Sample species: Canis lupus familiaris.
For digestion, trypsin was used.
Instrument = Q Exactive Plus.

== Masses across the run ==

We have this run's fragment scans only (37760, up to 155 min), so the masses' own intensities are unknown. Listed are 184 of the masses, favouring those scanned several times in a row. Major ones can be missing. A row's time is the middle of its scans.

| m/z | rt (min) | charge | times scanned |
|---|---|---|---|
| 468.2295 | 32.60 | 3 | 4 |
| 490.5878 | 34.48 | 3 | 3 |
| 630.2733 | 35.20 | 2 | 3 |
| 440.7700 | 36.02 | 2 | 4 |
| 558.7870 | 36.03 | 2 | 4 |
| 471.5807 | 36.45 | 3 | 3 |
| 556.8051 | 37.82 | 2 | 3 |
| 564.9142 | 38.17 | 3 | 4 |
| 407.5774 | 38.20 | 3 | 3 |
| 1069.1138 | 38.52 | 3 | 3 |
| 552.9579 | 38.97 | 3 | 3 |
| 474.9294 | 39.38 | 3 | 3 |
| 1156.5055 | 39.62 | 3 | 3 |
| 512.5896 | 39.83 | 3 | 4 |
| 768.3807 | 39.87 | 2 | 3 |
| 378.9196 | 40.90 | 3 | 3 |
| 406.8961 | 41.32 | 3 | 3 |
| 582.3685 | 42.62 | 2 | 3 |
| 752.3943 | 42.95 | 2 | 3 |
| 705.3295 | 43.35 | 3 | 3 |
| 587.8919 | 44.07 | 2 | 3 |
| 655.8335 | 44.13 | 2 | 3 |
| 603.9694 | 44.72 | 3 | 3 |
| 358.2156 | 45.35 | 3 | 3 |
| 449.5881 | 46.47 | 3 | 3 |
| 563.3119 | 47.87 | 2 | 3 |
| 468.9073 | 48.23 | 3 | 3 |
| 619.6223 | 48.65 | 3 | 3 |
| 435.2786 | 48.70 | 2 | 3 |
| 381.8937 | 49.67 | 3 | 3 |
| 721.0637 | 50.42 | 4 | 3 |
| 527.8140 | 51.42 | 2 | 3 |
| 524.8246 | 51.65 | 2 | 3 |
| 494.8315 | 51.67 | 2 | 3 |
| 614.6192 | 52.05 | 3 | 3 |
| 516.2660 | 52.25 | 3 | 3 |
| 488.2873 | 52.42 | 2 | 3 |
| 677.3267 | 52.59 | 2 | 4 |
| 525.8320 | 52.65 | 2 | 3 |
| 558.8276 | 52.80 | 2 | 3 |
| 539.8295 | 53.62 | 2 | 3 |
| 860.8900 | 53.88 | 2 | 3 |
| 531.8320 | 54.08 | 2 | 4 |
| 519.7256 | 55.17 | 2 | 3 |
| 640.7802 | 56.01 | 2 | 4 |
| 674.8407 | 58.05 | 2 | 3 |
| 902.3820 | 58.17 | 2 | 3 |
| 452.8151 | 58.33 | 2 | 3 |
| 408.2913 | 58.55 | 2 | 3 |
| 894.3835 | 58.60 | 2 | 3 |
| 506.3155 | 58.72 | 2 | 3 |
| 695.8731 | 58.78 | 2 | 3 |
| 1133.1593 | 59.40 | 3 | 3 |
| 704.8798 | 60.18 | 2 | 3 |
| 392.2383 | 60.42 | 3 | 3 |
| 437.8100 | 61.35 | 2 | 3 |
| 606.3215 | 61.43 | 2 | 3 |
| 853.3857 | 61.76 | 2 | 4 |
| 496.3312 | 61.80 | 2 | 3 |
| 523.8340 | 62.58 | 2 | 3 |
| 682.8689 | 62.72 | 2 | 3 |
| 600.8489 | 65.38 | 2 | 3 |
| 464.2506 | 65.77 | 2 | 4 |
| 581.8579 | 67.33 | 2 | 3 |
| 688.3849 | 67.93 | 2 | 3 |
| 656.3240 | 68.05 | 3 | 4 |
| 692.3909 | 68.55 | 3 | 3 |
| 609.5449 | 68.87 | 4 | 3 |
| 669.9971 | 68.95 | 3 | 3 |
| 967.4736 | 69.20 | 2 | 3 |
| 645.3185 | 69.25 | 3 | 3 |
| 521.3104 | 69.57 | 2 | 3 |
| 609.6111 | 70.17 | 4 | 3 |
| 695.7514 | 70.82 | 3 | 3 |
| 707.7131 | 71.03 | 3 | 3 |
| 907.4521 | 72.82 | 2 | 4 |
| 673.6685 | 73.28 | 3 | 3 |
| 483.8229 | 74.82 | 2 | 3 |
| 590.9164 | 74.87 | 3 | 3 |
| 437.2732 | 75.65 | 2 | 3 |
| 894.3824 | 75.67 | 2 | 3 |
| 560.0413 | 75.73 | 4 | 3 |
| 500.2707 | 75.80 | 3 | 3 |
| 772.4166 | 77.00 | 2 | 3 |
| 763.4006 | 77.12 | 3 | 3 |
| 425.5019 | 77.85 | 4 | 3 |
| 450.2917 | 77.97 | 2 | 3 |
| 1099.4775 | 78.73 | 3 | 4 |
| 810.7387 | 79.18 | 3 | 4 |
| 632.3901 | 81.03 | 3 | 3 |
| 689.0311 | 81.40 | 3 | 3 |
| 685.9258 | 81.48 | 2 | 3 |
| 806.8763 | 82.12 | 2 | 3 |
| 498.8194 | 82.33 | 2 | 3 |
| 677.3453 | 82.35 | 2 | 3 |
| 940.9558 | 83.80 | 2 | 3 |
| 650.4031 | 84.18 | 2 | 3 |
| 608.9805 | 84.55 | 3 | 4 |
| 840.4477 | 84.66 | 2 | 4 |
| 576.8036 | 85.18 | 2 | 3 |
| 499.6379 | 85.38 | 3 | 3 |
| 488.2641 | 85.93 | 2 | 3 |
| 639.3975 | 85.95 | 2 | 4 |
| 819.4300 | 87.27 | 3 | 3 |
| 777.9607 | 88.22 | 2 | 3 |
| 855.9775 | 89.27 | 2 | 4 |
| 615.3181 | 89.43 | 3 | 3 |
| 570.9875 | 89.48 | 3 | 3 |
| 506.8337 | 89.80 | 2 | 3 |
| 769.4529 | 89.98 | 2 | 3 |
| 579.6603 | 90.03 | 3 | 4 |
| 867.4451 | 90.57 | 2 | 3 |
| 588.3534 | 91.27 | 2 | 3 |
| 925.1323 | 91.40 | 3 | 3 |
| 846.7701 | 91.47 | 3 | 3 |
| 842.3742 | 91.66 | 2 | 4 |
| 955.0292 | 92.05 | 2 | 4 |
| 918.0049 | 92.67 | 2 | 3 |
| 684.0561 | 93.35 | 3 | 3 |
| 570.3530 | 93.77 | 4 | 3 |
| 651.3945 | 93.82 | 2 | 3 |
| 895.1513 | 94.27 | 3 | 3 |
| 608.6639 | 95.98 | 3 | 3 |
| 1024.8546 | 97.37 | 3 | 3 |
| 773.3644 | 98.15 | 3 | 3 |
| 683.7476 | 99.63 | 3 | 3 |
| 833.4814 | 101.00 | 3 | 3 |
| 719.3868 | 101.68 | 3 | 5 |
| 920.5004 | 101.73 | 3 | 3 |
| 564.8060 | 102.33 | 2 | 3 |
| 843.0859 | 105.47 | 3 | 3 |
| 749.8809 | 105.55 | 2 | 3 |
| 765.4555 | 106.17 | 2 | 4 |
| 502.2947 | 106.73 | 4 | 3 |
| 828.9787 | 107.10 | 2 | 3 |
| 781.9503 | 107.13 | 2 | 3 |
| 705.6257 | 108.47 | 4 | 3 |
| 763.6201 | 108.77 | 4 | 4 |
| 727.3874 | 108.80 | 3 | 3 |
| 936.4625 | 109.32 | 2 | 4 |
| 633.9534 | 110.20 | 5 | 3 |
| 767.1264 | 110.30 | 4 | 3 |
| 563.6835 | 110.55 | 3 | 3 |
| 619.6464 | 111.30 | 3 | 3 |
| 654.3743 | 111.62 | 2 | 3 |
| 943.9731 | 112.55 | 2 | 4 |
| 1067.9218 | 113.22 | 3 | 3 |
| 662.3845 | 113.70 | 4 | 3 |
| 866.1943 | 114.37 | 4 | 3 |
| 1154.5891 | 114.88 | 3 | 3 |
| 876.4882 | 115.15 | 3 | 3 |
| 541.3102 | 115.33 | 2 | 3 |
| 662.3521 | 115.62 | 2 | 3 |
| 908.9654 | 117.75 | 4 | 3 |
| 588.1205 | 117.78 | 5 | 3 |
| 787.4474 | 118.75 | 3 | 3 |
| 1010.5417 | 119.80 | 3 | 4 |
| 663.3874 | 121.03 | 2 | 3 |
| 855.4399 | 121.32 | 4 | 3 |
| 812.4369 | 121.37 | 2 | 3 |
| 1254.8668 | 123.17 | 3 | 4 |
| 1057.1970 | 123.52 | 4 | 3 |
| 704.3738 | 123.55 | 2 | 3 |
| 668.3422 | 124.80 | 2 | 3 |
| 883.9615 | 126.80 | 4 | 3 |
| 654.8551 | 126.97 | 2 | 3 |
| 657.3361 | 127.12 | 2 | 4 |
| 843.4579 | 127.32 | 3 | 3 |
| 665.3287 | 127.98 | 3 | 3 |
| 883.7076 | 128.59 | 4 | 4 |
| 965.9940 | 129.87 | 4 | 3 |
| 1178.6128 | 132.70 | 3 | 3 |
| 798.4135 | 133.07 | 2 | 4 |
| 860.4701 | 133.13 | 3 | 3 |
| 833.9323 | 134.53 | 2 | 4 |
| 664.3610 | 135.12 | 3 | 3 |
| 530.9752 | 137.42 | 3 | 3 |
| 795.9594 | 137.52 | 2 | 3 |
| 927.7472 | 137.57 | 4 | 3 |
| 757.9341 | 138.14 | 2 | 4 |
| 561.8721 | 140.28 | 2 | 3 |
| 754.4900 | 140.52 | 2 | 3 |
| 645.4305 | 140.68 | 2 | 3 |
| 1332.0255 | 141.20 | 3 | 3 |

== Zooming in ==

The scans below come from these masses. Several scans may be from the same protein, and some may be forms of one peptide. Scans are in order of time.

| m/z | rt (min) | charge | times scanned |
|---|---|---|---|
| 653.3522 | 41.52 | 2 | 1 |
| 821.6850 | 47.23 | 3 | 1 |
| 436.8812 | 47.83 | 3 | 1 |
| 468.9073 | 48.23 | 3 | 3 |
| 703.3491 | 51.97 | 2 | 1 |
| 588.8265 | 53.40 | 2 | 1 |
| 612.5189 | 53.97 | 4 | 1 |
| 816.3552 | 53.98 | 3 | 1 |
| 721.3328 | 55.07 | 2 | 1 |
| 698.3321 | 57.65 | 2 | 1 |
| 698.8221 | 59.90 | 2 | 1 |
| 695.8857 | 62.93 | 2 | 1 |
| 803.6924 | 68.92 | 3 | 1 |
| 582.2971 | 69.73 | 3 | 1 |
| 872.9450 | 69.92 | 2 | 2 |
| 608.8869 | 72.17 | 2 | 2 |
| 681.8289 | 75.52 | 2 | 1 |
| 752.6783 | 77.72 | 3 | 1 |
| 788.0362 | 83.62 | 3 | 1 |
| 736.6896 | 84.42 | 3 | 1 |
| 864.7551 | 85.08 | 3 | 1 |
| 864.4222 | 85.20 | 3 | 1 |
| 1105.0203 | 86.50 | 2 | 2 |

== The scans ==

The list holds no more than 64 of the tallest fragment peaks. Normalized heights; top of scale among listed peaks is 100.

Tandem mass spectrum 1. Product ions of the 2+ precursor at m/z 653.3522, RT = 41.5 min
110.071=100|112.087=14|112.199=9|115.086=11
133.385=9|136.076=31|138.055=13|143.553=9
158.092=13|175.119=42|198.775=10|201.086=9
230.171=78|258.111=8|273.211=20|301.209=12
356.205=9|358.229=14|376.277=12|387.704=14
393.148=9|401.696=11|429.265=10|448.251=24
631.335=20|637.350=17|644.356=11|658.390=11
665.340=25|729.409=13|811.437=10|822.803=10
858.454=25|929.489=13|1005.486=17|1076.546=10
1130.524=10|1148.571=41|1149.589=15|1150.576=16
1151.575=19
Fragment annotation: immonium R-NH3 = 112.087; y1-NH3 = 158.092; y1 = 175.119; cleaved tag = 230.171; a1 = 273.211; b1 = 301.209; b2 = 358.229; b3 = 429.265; y4 = 448.251; b7 = 729.409; b8 = 858.454; b9 = 929.489
Best match: [TMT6plex]-AGAAGTAEATTR (prob. 90%)
Protein: Basal cell adhesion molecule (BCAM, A0A8C0RAP6)

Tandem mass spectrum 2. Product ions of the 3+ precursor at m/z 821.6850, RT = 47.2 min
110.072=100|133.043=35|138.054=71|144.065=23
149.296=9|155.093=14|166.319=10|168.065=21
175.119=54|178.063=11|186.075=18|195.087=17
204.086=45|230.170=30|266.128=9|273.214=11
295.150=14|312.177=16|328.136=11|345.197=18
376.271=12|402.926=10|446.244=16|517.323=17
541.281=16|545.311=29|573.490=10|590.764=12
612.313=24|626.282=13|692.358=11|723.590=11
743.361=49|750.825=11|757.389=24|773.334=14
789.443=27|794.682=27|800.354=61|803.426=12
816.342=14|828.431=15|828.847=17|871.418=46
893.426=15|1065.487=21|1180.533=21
Fragment annotation: immonium H = 110.072; immonium C(cam) = 133.043; y1 = 175.119; internal-GH = 195.087; cleaved tag = 230.170; y2-NH3 = 295.150; y2 = 312.177; b1 = 345.197; b2 = 446.244; a3 = 517.323; y4 = 541.281; b3 = 545.311; y10++ = 590.764; y5 = 612.313; y11++ = 626.282; y6 = 743.361; b5-CH4SO = 757.389; parent-CH4SO+++ = 800.354; b6-CH4SO = 828.431; y7 = 871.418; y9 = 1065.487; y10 = 1180.533
Best match: [TMT6plex]-DTVM[Oxidation]EAC[Carbamidomethyl]C[Carbamidomethyl]ADGHQMATQHR (prob. 99%)
Protein: Fibulin-1 (FBLN1, A0A8P0P8W2)

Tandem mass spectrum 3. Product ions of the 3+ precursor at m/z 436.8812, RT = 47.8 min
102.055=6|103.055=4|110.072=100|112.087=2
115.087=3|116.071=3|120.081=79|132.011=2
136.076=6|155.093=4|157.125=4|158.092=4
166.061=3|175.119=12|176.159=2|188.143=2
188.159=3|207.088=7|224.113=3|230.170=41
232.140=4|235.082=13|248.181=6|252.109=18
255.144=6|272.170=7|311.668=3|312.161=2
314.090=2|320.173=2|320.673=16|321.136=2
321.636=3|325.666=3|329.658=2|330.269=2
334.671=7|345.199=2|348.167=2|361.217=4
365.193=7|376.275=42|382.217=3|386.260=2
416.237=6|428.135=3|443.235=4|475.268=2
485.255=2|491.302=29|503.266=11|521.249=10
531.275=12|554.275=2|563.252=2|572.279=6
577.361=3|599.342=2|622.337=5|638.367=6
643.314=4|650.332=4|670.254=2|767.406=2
Fragment annotation: immonium H = 110.072; immonium R-NH3 = 112.087; immonium F = 120.081; y1-NH3 = 158.092; y1 = 175.119; cleaved tag = 230.170; y5++ = 329.658; b1 = 345.199; y3 = 361.217; b2 = 416.237; a3 = 475.268; b3-H2O = 485.255; b3 = 503.266; y4 = 521.249; a4 = 622.337; b4 = 650.332
Best match: [TMT6plex]-DASFHC[Carbamidomethyl]SVR via the M+1 peak (prob. 55%) or other (prob. 45%)
Protein: Basal cell adhesion molecule (BCAM, A0A8C0RAP6), if the peptide is right

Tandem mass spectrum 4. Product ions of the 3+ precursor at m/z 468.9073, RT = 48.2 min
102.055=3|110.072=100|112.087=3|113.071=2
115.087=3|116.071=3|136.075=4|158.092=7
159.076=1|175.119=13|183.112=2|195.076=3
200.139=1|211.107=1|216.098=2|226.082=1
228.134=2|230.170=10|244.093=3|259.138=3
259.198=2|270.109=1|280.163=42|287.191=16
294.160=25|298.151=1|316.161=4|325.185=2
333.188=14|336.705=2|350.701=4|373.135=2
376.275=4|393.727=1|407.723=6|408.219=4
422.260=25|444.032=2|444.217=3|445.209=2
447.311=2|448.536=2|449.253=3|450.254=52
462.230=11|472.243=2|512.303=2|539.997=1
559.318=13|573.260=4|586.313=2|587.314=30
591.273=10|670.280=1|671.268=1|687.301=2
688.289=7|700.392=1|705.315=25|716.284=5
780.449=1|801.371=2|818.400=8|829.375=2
Fragment annotation: immonium E = 102.055; immonium H = 110.072; immonium R-NH3 = 112.087; immonium Y = 136.075; y1-NH3 = 158.092; internal-GT = 159.076; y1 = 175.119; internal-LN-CO = 200.139; internal-NE-CO = 216.098; internal-NE-H2O = 226.082; internal-LN = 228.134; cleaved tag = 230.170; internal-NE = 244.093; y2-NH3 = 259.138; a1 = 259.198; b1 = 287.191; b3++ = 294.160; y3-NH3 = 316.161; y3 = 333.188; b4++ = 350.701; internal-NEE = 373.135; b5++ = 407.723; a2 = 422.260; y4-H2O = 444.217; b2 = 450.254; y4 = 462.230; b6++ = 472.243; a3 = 559.318; y5-H2O = 573.260; b3 = 587.314; y5 = 591.273; y6-H2O = 687.301; y6-NH3 = 688.289; b4 = 700.392; y6 = 705.315; y7-NH3 = 801.371; y7 = 818.400
Best match: [TMT6plex]-GYHLNEEGTR (prob. 99%)
Protein: Fibulin-1 (FBLN1, A0A8P0P8W2)

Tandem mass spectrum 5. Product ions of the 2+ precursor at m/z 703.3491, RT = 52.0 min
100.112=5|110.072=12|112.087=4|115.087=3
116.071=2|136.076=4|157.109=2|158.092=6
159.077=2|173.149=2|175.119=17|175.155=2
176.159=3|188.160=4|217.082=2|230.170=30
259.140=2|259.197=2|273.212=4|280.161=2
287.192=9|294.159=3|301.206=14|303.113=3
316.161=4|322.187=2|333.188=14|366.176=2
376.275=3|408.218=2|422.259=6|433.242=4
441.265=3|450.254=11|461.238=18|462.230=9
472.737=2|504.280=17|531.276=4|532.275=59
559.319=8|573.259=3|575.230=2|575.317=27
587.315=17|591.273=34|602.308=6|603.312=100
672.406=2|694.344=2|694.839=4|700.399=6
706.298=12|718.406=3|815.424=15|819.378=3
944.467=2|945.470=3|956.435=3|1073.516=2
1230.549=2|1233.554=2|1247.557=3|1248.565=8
Relative to scan 4, this peptide measures about 0.98 Da heavier. The peaks in common include that scan's b1, b2, b3, b4, y1, y3, y4 and y5. Moved by the same mass, divided by the ion's charge: that scan's b5++ to 408.218, b6++ to 472.737, y6 to 706.298, y7 to 819.378.
Fragment annotation: immonium H = 110.072; immonium R-NH3 = 112.087; immonium Y = 136.076; y1-H2O = 157.109; y1-NH3 = 158.092; y1 = 175.119; cleaved tag = 230.170; y2-NH3 = 259.140; a1 = 259.197; b1 = 287.192; y3-NH3 = 316.161; y3 = 333.188; internal-HLN[Deamidated] = 366.176; b5++ = 408.218; a2 = 422.259; b2 = 450.254; y4 = 462.230; b6++ = 472.737; a3 = 559.319; y5-H2O = 573.259; b3 = 587.315; y5 = 591.273; a4 = 672.406; parent-H2O++ = 694.344; parent-NH3++ = 694.839; b4 = 700.399; y6 = 706.298; b5 = 815.424; y7 = 819.378; b6 = 944.467; b6 isotope = 945.470; y8 = 956.435; b7 = 1073.516
Best match: [TMT6plex]-GYHLN[Deamidated]EEGTR (prob. 99%)
Protein: Fibulin-1 (FBLN1, A0A8P0P8W2)

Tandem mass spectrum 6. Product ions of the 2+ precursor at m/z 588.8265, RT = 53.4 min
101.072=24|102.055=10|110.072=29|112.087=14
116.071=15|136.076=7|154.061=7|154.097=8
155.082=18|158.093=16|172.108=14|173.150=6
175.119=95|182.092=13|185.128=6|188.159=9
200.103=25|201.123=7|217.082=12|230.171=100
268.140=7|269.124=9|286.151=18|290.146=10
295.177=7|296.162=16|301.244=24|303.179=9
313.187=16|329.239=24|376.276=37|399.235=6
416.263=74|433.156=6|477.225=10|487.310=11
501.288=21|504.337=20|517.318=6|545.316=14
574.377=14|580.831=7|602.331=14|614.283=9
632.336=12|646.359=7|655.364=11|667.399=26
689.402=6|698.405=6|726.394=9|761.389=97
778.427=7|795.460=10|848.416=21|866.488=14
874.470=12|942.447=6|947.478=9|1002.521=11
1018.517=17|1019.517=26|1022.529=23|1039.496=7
Fragment annotation: immonium Q = 101.072; immonium E = 102.055; immonium R-NH3 = 112.087; y1-NH3 = 158.093; y1 = 175.119; cleaved tag = 230.171; y2-NH3 = 286.151; a1 = 301.244; y2 = 303.179; b1 = 329.239; y3-NH3 = 399.235; b2 = 416.263; internal-SETD = 433.156; a3 = 517.318; b3 = 545.316; y5 = 632.336; b4 = 646.359; b5 = 761.389; y7 = 848.416; b6 = 874.470; b7 = 1002.521
Best match: [TMT6plex]-VSETDIQR (prob. 99%)
Protein: Neuroendocrine protein 7B2 (SCG5, A0A8P0SQV3)

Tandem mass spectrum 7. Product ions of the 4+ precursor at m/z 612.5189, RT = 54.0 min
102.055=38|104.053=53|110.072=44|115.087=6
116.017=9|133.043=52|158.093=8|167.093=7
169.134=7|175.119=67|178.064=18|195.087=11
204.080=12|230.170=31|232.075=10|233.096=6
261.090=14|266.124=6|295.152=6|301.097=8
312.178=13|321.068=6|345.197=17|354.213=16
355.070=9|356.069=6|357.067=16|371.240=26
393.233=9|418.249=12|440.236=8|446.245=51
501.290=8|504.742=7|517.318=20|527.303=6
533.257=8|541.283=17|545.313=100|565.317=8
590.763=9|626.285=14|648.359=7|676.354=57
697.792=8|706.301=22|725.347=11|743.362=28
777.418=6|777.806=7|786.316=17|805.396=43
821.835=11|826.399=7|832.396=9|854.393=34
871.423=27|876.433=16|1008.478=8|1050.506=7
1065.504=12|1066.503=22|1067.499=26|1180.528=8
Compared with scan 2, the neutral mass is about 15.99 Da lighter. Shared peaks include scan 2's y2, y4, y6, y7, y9, y10, y10++ and y11++.
Fragment annotation: immonium E = 102.055; immonium M = 104.053; immonium H = 110.072; immonium C(cam) = 133.043; y1-NH3 = 158.093; internal-GH-CO = 167.093; y1 = 175.119; internal-GH = 195.087; internal-AC[Carbamidomethyl]-CO = 204.080; cleaved tag = 230.170; internal-AC[Carbamidomethyl] = 232.075; internal-ME-CO = 233.096; internal-ME = 261.090; internal-HQ = 266.124; y2-NH3 = 295.152; y2 = 312.178; internal-C[Carbamidomethyl]C[Carbamidomethyl] = 321.068; b1 = 345.197; a2 = 418.249; y3 = 440.236; b2 = 446.245; y8++ = 504.742; a3 = 517.318; b3-H2O = 527.303; y9++ = 533.257; y4 = 541.283; b3 = 545.313; y10++ = 590.763; y11++ = 626.285; a4 = 648.359; b4 = 676.354; y12-NH3++ = 697.792; y12++ = 706.301; y6-H2O = 725.347; y6 = 743.362; y13-NH3++ = 777.806; y13++ = 786.316; b5 = 805.396; y14++ = 821.835; y7-NH3 = 854.393; y7 = 871.423; b6 = 876.433; y8 = 1008.478; y9 = 1065.504; y10 = 1180.528
Best match: [TMT6plex]-DTVMEAC[Carbamidomethyl]C[Carbamidomethyl]ADGHQMATQHR (prob. 99%)
Protein: Fibulin-1 (FBLN1, A0A8P0P8W2)

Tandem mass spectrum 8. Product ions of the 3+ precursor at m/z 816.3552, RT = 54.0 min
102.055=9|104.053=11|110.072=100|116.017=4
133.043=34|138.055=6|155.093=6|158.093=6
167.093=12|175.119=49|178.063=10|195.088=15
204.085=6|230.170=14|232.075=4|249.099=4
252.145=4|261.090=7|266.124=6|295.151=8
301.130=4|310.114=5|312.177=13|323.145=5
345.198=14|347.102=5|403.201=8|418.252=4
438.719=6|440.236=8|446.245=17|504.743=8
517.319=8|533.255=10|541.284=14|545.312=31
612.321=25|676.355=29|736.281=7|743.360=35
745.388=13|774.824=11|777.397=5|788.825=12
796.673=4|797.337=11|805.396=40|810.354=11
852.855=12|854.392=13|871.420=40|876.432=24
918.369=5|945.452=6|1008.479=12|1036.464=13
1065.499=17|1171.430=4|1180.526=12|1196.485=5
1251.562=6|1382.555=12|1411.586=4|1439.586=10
The same neutral mass as scan 7, at another charge and at about the same time. Recurring here: scan 7's y4, y6, y7, y8, y8++, y9, y9++ and y10.
Fragment annotation: immonium E = 102.055; immonium M = 104.053; immonium H = 110.072; immonium C(cam) = 133.043; y1-NH3 = 158.093; internal-GH-CO = 167.093; y1 = 175.119; internal-GH = 195.088; cleaved tag = 230.170; internal-AC[Carbamidomethyl] = 232.075; internal-ME = 261.090; internal-HQ = 266.124; y2-NH3 = 295.151; internal-DGH = 310.114; y2 = 312.177; internal-GHQ = 323.145; b1 = 345.198; internal-C[Carbamidomethyl]AD = 347.102; a2 = 418.252; y3 = 440.236; b2 = 446.245; y8++ = 504.743; a3 = 517.319; y9++ = 533.255; y4 = 541.284; b3 = 545.312; y5 = 612.321; b4 = 676.355; y6 = 743.360; a5 = 777.397; b12++ = 788.825; b5 = 805.396; parent-H2O+++ = 810.354; b13++ = 852.855; y7-NH3 = 854.392; y7 = 871.420; b6 = 876.432; b14++ = 918.369; y8 = 1008.479; b7 = 1036.464; y9 = 1065.499; y10 = 1180.526; b8 = 1196.485; y11 = 1251.562; b10 = 1382.555; y12 = 1411.586; b11 = 1439.586
Best match: [TMT6plex]-DTVMEAC[Carbamidomethyl]C[Carbamidomethyl]ADGHQMATQHR (prob. 99%)
Protein: Fibulin-1 (FBLN1, A0A8P0P8W2)

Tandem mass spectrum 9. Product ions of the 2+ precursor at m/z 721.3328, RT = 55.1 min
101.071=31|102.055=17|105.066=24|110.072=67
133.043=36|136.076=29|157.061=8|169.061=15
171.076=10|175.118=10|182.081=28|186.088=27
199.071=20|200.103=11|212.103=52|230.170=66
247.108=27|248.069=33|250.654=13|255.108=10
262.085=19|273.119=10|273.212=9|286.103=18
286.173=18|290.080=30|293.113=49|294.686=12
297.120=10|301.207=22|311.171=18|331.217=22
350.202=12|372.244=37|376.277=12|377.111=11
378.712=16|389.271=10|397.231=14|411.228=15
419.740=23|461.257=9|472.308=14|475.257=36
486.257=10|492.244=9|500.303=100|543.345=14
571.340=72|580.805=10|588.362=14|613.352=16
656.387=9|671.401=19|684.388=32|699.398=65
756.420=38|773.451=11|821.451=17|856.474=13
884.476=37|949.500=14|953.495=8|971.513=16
Fragment annotation: immonium Q = 101.071; immonium E = 102.055; immonium C(cam) = 133.043; immonium Y = 136.076; y1 = 182.081; cleaved tag = 230.170; internal-GQS-H2O = 255.108; internal-GQS = 273.119; a1 = 273.212; y2-H2O = 293.113; b1 = 301.207; b2 = 372.244; internal-SC[Carbamidomethyl]E = 377.111; a3 = 472.308; b3 = 500.303; a4 = 543.345; b4 = 571.340; a5 = 671.401; b5 = 699.398; b6 = 756.420; b7 = 884.476; b8-H2O = 953.495; b8 = 971.513
Best match: [TMT6plex]-AAQAQGQSC[Carbamidomethyl]EY (prob. 99%)
Protein: Fibulin-1 (FBLN1, A0A8P0P8W2)

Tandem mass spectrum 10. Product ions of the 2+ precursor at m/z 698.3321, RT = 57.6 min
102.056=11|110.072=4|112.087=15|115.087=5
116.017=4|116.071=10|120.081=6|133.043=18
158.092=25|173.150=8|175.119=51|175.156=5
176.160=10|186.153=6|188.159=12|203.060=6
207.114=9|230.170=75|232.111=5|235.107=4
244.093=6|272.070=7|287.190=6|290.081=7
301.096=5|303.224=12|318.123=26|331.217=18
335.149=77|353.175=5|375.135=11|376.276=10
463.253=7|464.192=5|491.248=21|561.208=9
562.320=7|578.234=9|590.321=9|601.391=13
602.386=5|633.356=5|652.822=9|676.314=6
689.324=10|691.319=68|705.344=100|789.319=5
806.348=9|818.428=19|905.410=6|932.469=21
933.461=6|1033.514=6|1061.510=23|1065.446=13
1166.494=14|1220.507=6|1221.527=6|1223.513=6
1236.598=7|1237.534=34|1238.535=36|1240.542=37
Fragment annotation: immonium E = 102.056; immonium R-NH3 = 112.087; immonium C(cam) = 133.043; y1-NH3 = 158.092; y1 = 175.119; cleaved tag = 230.170; internal-NE = 244.093; internal-EC[Carbamidomethyl]-H2O = 272.070; internal-EC[Carbamidomethyl] = 290.081; a1 = 303.224; y2-NH3 = 318.123; b1 = 331.217; y2 = 335.149; internal-C[Carbamidomethyl]VD = 375.135; a2 = 463.253; y3 = 464.192; b2 = 491.248; y4-NH3 = 561.208; a3 = 562.320; y4 = 578.234; b3 = 590.321; parent-H2O++ = 689.324; y5 = 691.319; b4 = 705.344; y6-NH3 = 789.319; y6 = 806.348; b5 = 818.428; y7 = 905.410; b6 = 932.469; a7 = 1033.514; b7 = 1061.510; y8 = 1065.446
Best match: [TMT6plex]-TC[Carbamidomethyl]VDINEC[Carbamidomethyl]R (prob. 99%)
Protein: Fibulin-1 (FBLN1, A0A8P0P8W2)

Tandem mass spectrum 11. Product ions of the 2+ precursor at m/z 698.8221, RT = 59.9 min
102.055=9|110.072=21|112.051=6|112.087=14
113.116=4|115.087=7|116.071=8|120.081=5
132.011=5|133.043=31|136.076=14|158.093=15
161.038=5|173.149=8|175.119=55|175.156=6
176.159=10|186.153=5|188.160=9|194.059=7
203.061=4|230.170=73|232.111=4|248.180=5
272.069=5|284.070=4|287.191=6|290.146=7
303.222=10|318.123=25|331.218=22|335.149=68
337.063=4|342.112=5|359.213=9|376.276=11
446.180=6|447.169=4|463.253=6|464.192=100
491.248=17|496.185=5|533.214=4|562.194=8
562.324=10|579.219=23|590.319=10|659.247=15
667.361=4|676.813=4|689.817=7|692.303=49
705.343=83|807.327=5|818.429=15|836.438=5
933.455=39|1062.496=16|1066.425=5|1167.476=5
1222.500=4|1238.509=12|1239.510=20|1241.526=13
Compared with scan 10, this peptide measures about 0.98 Da heavier. The peaks in common include scan 10's b1, b2, b3, b4, b5, y1, y2 and y3. Shifted by that mass: scan 10's b6 to 933.455, b7 to 1062.496, y4 to 579.219, y5 to 692.303, y6 to 807.327.
Fragment annotation: immonium E = 102.055; immonium R-NH3 = 112.087; immonium C(cam) = 133.043; y1-NH3 = 158.093; y1 = 175.119; cleaved tag = 230.170; a1 = 303.222; y2-NH3 = 318.123; b1 = 331.218; y2 = 335.149; y3-H2O = 446.180; y3-NH3 = 447.169; a2 = 463.253; y3 = 464.192; b2 = 491.248; y4-NH3 = 562.194; a3 = 562.324; y4 = 579.219; b3 = 590.319; parent-H2O++ = 689.817; y5 = 692.303; b4 = 705.343; y6 = 807.327; b5 = 818.429; b6 = 933.455; b7 = 1062.496; y8 = 1066.425
Best match: [TMT6plex]-TC[Carbamidomethyl]VDIN[Deamidated]EC[Carbamidomethyl]R (prob. 99%)
Protein: Fibulin-1 (FBLN1, A0A8P0P8W2)

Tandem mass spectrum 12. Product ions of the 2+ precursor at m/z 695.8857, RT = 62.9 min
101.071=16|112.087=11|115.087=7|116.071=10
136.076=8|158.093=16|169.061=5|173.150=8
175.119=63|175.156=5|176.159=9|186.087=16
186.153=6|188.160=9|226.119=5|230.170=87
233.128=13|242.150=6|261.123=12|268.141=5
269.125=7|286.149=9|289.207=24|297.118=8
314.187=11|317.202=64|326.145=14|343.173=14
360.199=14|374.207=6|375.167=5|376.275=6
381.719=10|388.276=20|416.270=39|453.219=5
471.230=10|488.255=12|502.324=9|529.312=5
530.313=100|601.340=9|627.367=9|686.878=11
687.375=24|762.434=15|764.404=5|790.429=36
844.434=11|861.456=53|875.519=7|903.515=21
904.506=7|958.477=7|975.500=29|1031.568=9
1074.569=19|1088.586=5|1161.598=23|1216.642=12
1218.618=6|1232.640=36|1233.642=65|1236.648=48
Fragment annotation: immonium Q = 101.071; immonium R-NH3 = 112.087; immonium Y = 136.076; y1-NH3 = 158.093; y1 = 175.119; internal-QG = 186.087; cleaved tag = 230.170; internal-PY-CO = 233.128; internal-LQ = 242.150; internal-PY = 261.123; y2-NH3 = 286.149; a1 = 289.207; b1 = 317.202; y3-NH3 = 343.173; y3 = 360.199; internal-PYL = 374.207; internal-NPY = 375.167; a2 = 388.276; b2 = 416.270; y4-NH3 = 471.230; y4 = 488.255; b3 = 530.313; y5 = 601.340; b4 = 627.367; parent-H2O++ = 686.878; parent-NH3++ = 687.375; a5 = 762.434; y6 = 764.404; b5 = 790.429; y7-NH3 = 844.434; y7 = 861.456; a6 = 875.519; b6 = 903.515; y8-NH3 = 958.477; y8 = 975.500; b7 = 1031.568; y9 = 1074.569; b8 = 1088.586; b9 = 1216.642
Best match: [TMT6plex]-SVNPYLQGQR (prob. 99%)
Protein: Neuroendocrine protein 7B2 (SCG5, A0A8P0SQV3)

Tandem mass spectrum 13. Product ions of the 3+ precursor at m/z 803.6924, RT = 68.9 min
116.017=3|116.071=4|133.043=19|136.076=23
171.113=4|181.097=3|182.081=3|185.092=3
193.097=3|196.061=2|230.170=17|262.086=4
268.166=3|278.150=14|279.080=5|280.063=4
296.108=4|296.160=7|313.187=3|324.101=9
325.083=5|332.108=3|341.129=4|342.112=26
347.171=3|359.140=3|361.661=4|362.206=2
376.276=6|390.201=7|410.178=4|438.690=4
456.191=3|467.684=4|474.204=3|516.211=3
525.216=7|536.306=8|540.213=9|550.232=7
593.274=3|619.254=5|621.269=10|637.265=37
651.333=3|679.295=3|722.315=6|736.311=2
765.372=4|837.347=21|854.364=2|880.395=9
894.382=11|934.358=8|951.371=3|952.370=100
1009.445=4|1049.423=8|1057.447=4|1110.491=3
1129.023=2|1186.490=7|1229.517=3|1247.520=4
Fragment annotation: immonium C(cam) = 133.043; immonium Y = 136.076; cleaved tag = 230.170; y1 = 376.276; y2 = 536.306; y3 = 651.333; b4 = 679.295; b5 = 736.311; y4 = 765.372; y5 = 880.395; b7 = 894.382; y6 = 1009.445; b8 = 1057.447; y7 = 1110.491; b9 = 1186.490
Best match: [TMT6plex]-DSSC[Carbamidomethyl]GTGYELTEDNDC[Carbamidomethyl]K[TMT6plex] (prob. 99%)
Protein: Fibulin-1 (FBLN1, A0A8P0P8W2)

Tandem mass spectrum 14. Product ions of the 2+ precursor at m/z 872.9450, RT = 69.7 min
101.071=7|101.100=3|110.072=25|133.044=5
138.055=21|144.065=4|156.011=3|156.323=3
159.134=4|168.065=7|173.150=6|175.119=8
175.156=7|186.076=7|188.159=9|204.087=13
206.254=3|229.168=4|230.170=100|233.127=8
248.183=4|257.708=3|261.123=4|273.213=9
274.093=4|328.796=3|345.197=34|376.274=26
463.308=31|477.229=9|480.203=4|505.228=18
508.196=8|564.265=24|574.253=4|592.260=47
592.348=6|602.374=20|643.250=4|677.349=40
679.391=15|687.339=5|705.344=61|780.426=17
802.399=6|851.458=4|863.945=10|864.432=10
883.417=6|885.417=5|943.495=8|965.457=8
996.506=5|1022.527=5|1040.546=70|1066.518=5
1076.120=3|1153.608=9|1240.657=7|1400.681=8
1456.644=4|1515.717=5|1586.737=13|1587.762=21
Fragment annotation: immonium C(cam) = 133.044; cleaved tag = 230.170; internal-PY-CO = 233.127; internal-PY = 261.123; b1 = 345.197; y1 = 376.274; y2 = 463.308; a2 = 477.229; b2 = 505.228; a3 = 564.265; b3-H2O = 574.253; b3 = 592.260; y3 = 592.348; a4 = 677.349; y4 = 679.391; b4-H2O = 687.339; b4 = 705.344; y5 = 780.426; b5 = 802.399; parent-H2O++ = 863.945; parent-NH3++ = 864.432; y6 = 943.495; b6 = 965.457; y7-H2O = 1022.527; y7 = 1040.546; b7 = 1066.518; y9 = 1240.657; y10 = 1400.681
Best match: [TMT6plex]-DC[Carbamidomethyl]SLPYTSESK[TMT6plex] (prob. 99%)
Protein: Fibulin-1 (FBLN1, A0A8P0P8W2)

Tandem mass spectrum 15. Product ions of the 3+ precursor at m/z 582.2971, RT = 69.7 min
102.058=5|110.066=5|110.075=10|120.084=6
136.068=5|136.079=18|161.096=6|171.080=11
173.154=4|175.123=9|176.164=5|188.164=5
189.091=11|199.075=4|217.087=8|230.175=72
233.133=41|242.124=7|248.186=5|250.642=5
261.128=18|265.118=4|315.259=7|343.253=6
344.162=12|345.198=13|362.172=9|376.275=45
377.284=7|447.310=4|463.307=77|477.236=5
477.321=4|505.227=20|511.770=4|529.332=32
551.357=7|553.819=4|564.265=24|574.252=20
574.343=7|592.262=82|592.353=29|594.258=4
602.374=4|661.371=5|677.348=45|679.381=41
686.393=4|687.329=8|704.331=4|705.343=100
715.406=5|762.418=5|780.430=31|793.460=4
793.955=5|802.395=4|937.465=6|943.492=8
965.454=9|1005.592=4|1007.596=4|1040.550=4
The same neutral mass as scan 14, in a different charge state and at about the same time. The peaks in common include scan 14's b6, y1, y2, y3, y4, y5, y6 and y7.
Fragment annotation: internal-YT = 265.118; internal-PYT-H2O = 344.162; b1 = 345.198; internal-PYT = 362.172; y1 = 376.275; y2 = 463.307; a2 = 477.236; b2 = 505.227; y7-H2O++ = 511.770; a3 = 564.265; b3-H2O = 574.252; y3-H2O = 574.343; b3 = 592.262; y3 = 592.353; y4-H2O = 661.371; a4 = 677.348; y4 = 679.381; b4-H2O = 687.329; b4 = 705.343; y5-H2O = 762.418; y5 = 780.430; b5 = 802.395; a6 = 937.465; y6 = 943.492; b6 = 965.454; y7 = 1040.550
Best match: [TMT6plex]-DC[Carbamidomethyl]SLPYTSESK[TMT6plex] (prob. 99%)
Protein: Fibulin-1 (FBLN1, A0A8P0P8W2)

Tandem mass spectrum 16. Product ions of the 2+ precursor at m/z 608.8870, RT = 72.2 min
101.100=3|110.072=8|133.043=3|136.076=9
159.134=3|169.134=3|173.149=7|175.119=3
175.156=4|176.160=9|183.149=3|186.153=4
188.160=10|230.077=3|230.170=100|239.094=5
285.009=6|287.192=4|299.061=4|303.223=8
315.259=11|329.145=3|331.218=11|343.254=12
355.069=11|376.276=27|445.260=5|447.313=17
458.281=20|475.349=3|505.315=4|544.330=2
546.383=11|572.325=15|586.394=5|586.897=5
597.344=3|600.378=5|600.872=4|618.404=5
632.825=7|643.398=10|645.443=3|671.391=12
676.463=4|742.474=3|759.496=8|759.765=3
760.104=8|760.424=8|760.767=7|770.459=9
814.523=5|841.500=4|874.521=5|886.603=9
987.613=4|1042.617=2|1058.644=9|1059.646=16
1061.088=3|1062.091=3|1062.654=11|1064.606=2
Fragment annotation: cleaved tag = 230.170; a1 = 315.259; internal-DNV = 329.145; b1 = 343.254; y1 = 376.276; y2 = 447.313; b2 = 458.281; a3 = 544.330; y3 = 546.383; b3 = 572.325; parent-NH3++ = 600.378; a4 = 643.398; y4 = 645.443; b4 = 671.391; y5-NH3 = 742.474; y5 = 759.496; b5 = 770.459; b6 = 841.500; y6 = 874.521
Best match: [TMT6plex]-LDNVVAK[TMT6plex] (prob. 99%)
Protein: Neuroendocrine protein 7B2 (SCG5, A0A8P0SQV3)

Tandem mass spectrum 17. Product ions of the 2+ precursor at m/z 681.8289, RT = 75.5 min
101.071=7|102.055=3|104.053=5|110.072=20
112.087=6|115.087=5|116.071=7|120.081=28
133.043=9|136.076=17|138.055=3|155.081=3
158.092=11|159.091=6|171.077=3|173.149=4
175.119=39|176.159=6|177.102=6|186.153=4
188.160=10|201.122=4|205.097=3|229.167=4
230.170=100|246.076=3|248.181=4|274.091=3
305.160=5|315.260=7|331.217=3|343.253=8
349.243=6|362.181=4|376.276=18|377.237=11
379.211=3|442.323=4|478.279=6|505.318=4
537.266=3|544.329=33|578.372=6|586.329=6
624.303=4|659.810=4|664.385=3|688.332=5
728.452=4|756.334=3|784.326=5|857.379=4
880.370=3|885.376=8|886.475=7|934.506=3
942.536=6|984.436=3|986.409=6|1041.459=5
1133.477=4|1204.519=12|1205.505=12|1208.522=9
Fragment annotation: immonium R-NH3 = 112.087; immonium F = 120.081; immonium C(cam) = 133.043; y1-NH3 = 158.092; y1 = 175.119; cleaved tag = 230.170; y2-NH3 = 305.160; a1 = 349.243; y3-NH3 = 362.181; b1 = 377.237; y3 = 379.211; y4 = 478.279; b2 = 537.266; b3 = 624.303; a4 = 756.334; b4 = 784.326; a5 = 857.379; b5 = 885.376; b6 = 984.436; y8 = 986.409; b7 = 1041.459
Best match: [TMT6plex]-FC[Carbamidomethyl]SC[Carbamidomethyl]TVGFR (prob. 99%)
Protein: Fibulin-1 (FBLN1, A0A8P0P8W2)

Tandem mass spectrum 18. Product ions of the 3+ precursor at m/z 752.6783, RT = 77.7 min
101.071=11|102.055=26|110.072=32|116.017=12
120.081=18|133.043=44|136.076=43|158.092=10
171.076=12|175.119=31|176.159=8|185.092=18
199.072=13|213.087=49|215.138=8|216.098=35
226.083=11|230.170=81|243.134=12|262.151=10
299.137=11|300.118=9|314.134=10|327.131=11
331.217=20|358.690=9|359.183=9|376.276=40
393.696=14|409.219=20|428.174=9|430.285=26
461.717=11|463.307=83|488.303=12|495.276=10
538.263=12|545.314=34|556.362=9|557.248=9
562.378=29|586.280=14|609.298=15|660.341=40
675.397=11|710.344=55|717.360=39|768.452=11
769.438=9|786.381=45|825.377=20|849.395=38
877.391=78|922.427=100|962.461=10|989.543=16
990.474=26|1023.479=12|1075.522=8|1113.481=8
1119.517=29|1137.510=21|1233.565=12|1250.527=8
Fragment annotation: immonium E = 102.055; immonium F = 120.081; immonium C(cam) = 133.043; y1-NH3 = 158.092; y1 = 175.119; internal-PD-CO = 185.092; internal-PD = 213.087; internal-LE-CO = 215.138; internal-NT = 216.098; cleaved tag = 230.170; internal-LE = 243.134; y2 = 262.151; internal-TPD = 314.134; b1 = 331.217; y3 = 409.219; internal-NTPD = 428.174; b2 = 430.285; y8++ = 461.717; y4 = 538.263; b3 = 545.314; y5 = 609.298; b4 = 660.341; y6 = 710.344; b5 = 717.360; y7 = 825.377; a6 = 849.395; b6 = 877.391; y8 = 922.427; b7 = 990.474; y9 = 1023.479; b8 = 1119.517; y10 = 1137.510; b9 = 1233.565
Best match: [TMT6plex]-TVDDGC[Carbamidomethyl]LENTPDTAEFSR (prob. 99%)
Protein: Neuroendocrine protein 7B2 (SCG5, A0A8P0SQV3)

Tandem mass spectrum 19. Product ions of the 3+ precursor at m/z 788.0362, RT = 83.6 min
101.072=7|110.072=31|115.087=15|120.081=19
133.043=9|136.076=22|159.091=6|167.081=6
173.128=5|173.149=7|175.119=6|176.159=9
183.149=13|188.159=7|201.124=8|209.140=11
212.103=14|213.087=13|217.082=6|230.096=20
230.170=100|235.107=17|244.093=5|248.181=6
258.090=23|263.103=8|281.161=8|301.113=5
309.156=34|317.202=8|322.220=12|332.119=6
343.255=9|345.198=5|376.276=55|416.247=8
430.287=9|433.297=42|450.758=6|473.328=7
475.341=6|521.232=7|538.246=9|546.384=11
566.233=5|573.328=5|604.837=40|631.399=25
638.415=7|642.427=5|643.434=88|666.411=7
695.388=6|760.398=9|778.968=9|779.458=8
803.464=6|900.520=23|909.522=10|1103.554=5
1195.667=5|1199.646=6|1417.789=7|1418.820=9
Fragment annotation: immonium Q = 101.072; immonium F = 120.081; immonium C(cam) = 133.043; immonium Y = 136.076; cleaved tag = 230.170; a2 = 235.107; b2 = 263.103; internal-DQG = 301.113; internal-PPN = 309.156; y4++ = 322.220; y1 = 376.276; y2 = 433.297; y6++ = 450.758; internal-PDPPN = 521.232; y3 = 546.384; y9++ = 604.837; y4 = 643.434; y5 = 803.464; y6 = 900.520
Best match: DFSEDQGYPDPPNPC[Carbamidomethyl]PIGK[TMT6plex] (prob. 90%)
Protein: Neuroendocrine protein 7B2 (SCG5, A0A8P0SQV3)

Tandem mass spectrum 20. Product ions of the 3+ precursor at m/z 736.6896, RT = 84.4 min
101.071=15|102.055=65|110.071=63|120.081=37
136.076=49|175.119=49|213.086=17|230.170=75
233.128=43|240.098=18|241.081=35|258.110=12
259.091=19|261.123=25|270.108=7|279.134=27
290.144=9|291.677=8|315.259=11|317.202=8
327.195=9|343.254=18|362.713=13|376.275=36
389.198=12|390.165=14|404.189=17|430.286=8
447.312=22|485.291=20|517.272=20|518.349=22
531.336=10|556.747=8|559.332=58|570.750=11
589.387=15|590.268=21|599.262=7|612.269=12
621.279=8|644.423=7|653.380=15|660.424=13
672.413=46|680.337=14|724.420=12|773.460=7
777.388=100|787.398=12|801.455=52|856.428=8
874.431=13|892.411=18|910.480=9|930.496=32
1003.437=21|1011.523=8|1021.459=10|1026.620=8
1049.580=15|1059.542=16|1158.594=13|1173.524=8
Fragment annotation: immonium Q = 101.071; immonium E = 102.055; immonium Y = 136.076; y1 = 175.119; internal-DP = 213.086; cleaved tag = 230.170; internal-PY-CO = 233.128; internal-EQ-H2O = 240.098; internal-EE-H2O = 241.081; internal-EQ = 258.110; internal-EE = 259.091; internal-PY = 261.123; y2 = 290.144; a1 = 315.259; b1 = 343.254; y6++ = 389.198; y3 = 404.189; b2 = 430.286; y4 = 517.272; a3 = 531.336; b3 = 559.332; b4 = 672.413; y5 = 680.337; a5 = 773.460; y6 = 777.388; b5 = 801.455; y7 = 892.411; b6 = 930.496; y8 = 1021.459; b7 = 1059.542
Best match: [TMT6plex]-ISEIEEEQEDPYLNDR (prob. 99%)
Protein: Fibulin-1 (FBLN1, A0A8P0P8W2)

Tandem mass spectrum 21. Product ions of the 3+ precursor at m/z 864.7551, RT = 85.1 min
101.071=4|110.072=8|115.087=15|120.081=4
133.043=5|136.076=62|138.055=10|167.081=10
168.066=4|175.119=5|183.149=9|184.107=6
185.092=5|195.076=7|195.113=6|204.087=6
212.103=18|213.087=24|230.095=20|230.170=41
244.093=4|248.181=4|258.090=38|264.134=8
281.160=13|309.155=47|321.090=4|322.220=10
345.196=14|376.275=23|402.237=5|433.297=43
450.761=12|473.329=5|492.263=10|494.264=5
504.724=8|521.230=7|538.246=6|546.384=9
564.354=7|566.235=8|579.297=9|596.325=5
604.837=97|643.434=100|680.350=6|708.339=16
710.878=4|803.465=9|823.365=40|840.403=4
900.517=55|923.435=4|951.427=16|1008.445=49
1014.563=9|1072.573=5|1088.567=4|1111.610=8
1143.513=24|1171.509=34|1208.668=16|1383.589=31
Fragment annotation: immonium Q = 101.071; immonium F = 120.081; immonium C(cam) = 133.043; immonium Y = 136.076; internal-PN-CO = 184.107; internal-PD-CO = 185.092; internal-PP = 195.113; internal-PN = 212.103; internal-PD = 213.087; internal-PC[Carbamidomethyl]-CO = 230.095; cleaved tag = 230.170; internal-DQ = 244.093; internal-PC[Carbamidomethyl] = 258.090; internal-PPN = 309.155; y4++ = 322.220; b1 = 345.196; y1 = 376.275; y5++ = 402.237; y2 = 433.297; y6++ = 450.761; b2 = 492.263; y3 = 546.384; internal-PPNPC[Carbamidomethyl] = 566.235; b3 = 579.297; y9-NH3++ = 596.325; y9++ = 604.837; y4 = 643.434; a4 = 680.350; b4 = 708.339; y11++ = 710.878; y5 = 803.465; b5 = 823.365; y6 = 900.517; a6 = 923.435; b6 = 951.427; b7 = 1008.445; y7 = 1014.563; y8 = 1111.610; a8 = 1143.513; b8 = 1171.509; y9 = 1208.668; b10 = 1383.589
Best match: [TMT6plex]-DFSEDQGYPDPPNPC[Carbamidomethyl]PIGK[TMT6plex] via the M+1 peak (prob. 99%)
Protein: Neuroendocrine protein 7B2 (SCG5, A0A8P0SQV3)

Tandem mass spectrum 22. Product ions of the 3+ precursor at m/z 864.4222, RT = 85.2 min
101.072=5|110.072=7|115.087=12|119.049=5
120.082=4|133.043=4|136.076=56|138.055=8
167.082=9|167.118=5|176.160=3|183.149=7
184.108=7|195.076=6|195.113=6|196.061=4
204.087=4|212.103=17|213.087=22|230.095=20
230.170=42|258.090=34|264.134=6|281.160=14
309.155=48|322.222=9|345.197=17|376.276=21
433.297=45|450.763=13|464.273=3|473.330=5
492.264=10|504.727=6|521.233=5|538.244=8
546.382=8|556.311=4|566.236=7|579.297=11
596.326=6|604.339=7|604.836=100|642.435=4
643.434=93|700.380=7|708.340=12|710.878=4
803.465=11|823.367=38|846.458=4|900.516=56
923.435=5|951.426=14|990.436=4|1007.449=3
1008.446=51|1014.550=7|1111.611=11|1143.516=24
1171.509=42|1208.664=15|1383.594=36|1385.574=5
Relative to scan 19, the neutral mass is about 229.16 Da heavier. Recurring here: scan 19's y2, y3, y4, y4++, y5, y6, y6++ and y9++. Shifted by that mass: that scan's b2 to 492.264.
Fragment annotation: immonium Q = 101.072; immonium F = 120.082; immonium C(cam) = 133.043; immonium Y = 136.076; internal-PP-CO = 167.118; internal-PN-CO = 184.108; internal-PP = 195.113; internal-PN = 212.103; internal-PD = 213.087; internal-PC[Carbamidomethyl]-CO = 230.095; cleaved tag = 230.170; internal-PC[Carbamidomethyl] = 258.090; internal-PPN = 309.155; y4++ = 322.222; b1 = 345.197; y1 = 376.276; y2 = 433.297; y6++ = 450.763; a2 = 464.273; b2 = 492.264; internal-PDPPN = 521.233; y3 = 546.382; y8++ = 556.311; internal-PPNPC[Carbamidomethyl] = 566.236; b3 = 579.297; y9-NH3++ = 596.326; y9++ = 604.836; y4 = 643.434; b4 = 708.340; y11++ = 710.878; y5 = 803.465; b5 = 823.367; y6 = 900.516; a6 = 923.435; b6 = 951.426; b7-H2O = 990.436; b7 = 1008.446; y8 = 1111.611; a8 = 1143.516; b8 = 1171.509; y9 = 1208.664; b10 = 1383.594
Best match: [TMT6plex]-DFSEDQGYPDPPNPC[Carbamidomethyl]PIGK[TMT6plex] (prob. 99%)
Protein: Neuroendocrine protein 7B2 (SCG5, A0A8P0SQV3)

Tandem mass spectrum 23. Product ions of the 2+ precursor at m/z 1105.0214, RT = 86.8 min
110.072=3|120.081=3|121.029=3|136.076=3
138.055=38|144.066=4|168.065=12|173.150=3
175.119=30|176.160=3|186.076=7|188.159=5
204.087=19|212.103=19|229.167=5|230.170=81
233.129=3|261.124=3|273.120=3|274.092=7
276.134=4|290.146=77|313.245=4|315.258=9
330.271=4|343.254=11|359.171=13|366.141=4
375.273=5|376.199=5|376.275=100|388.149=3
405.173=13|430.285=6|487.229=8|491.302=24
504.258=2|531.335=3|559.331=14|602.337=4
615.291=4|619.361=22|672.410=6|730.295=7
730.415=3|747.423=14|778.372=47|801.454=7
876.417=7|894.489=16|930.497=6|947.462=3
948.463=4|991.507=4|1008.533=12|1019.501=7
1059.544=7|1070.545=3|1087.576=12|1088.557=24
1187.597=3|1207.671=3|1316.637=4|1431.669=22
Compared with scan 20, this peptide measures about 0.98 Da heavier. The peaks in common include scan 20's b2, b3, b4, b5, b6, b7, y1 and y2. Shifted by that mass: scan 20's y3 to 405.173, y6 to 778.372.
Fragment annotation: immonium Y = 136.076; y1 = 175.119; cleaved tag = 230.170; y2-NH3 = 273.120; y2 = 290.146; a1 = 315.258; b1 = 343.254; y3-NH3 = 388.149; y3 = 405.173; b2 = 430.285; a3 = 531.335; b3 = 559.331; b4 = 672.410; y6 = 778.372; b5 = 801.454; b6 = 930.497; b7 = 1059.544; b8 = 1187.597; b9 = 1316.637; b10 = 1431.669
Best match: [TMT6plex]-ISEIEEEQEDPYLN[Deamidated]DR (prob. 99%)
Protein: Fibulin-1 (FBLN1, A0A8P0P8W2)

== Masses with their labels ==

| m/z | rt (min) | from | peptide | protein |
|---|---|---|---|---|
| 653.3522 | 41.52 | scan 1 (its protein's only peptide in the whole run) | [TMT6plex]-AGAAGTAEATTR | BCAM (rests on one peptide) |
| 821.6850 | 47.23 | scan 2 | [TMT6plex]-DTVM[Oxidation]EAC[Carbamidomethyl]C[Carbamidomethyl]ADGHQMATQHR | FBLN1 |
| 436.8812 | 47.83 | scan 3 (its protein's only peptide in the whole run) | [TMT6plex]-DASFHC[Carbamidomethyl]SVR via the M+1 peak (uncertain) | BCAM, if the peptide is right (rests on one peptide) |
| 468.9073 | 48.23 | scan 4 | [TMT6plex]-GYHLNEEGTR | FBLN1 |
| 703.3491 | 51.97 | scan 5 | [TMT6plex]-GYHLN[Deamidated]EEGTR | FBLN1 |
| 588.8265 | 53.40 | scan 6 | [TMT6plex]-VSETDIQR | SCG5 |
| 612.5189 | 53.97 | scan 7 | [TMT6plex]-DTVMEAC[Carbamidomethyl]C[Carbamidomethyl]ADGHQMATQHR | FBLN1 |
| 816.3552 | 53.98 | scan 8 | [TMT6plex]-DTVMEAC[Carbamidomethyl]C[Carbamidomethyl]ADGHQMATQHR | FBLN1 |
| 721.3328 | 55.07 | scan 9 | [TMT6plex]-AAQAQGQSC[Carbamidomethyl]EY | FBLN1 |
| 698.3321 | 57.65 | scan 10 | [TMT6plex]-TC[Carbamidomethyl]VDINEC[Carbamidomethyl]R | FBLN1 |
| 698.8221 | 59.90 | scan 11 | [TMT6plex]-TC[Carbamidomethyl]VDIN[Deamidated]EC[Carbamidomethyl]R | FBLN1 |
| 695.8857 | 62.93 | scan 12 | [TMT6plex]-SVNPYLQGQR | SCG5 |
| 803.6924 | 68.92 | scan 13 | [TMT6plex]-DSSC[Carbamidomethyl]GTGYELTEDNDC[Carbamidomethyl]K[TMT6plex] | FBLN1 |
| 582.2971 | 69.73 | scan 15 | [TMT6plex]-DC[Carbamidomethyl]SLPYTSESK[TMT6plex] | FBLN1 |
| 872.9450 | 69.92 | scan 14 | [TMT6plex]-DC[Carbamidomethyl]SLPYTSESK[TMT6plex] | FBLN1 |
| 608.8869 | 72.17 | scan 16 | [TMT6plex]-LDNVVAK[TMT6plex] | SCG5 |
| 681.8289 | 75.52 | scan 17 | [TMT6plex]-FC[Carbamidomethyl]SC[Carbamidomethyl]TVGFR | FBLN1 |
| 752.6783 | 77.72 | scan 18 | [TMT6plex]-TVDDGC[Carbamidomethyl]LENTPDTAEFSR | SCG5 |
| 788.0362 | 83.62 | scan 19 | DFSEDQGYPDPPNPC[Carbamidomethyl]PIGK[TMT6plex] | SCG5 |
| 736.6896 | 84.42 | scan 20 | [TMT6plex]-ISEIEEEQEDPYLNDR | FBLN1 |
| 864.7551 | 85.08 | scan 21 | [TMT6plex]-DFSEDQGYPDPPNPC[Carbamidomethyl]PIGK[TMT6plex] via the M+1 peak | SCG5 |
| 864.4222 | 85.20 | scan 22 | [TMT6plex]-DFSEDQGYPDPPNPC[Carbamidomethyl]PIGK[TMT6plex] | SCG5 |
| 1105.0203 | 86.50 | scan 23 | [TMT6plex]-ISEIEEEQEDPYLN[Deamidated]DR | FBLN1 |

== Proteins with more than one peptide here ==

- Scans 2, 4, 5, 7, 8, 9, 10, 11, 13, 14, 15, 17, 20 and 23: 8 peptides of Fibulin-1 (FBLN1, A0A8P0P8W2). These scans cover residues 86-115, 174-184, 223-238, 304-320, 403-412, 455-463 and 482-490 of its 762 residues.
- Scans 6, 12, 16, 18, 19, 21 and 22: 5 peptides of Neuroendocrine protein 7B2 (SCG5, A0A8P0SQV3). These scans cover residues 78-85, 149-185 and 256-272 of its 286 residues.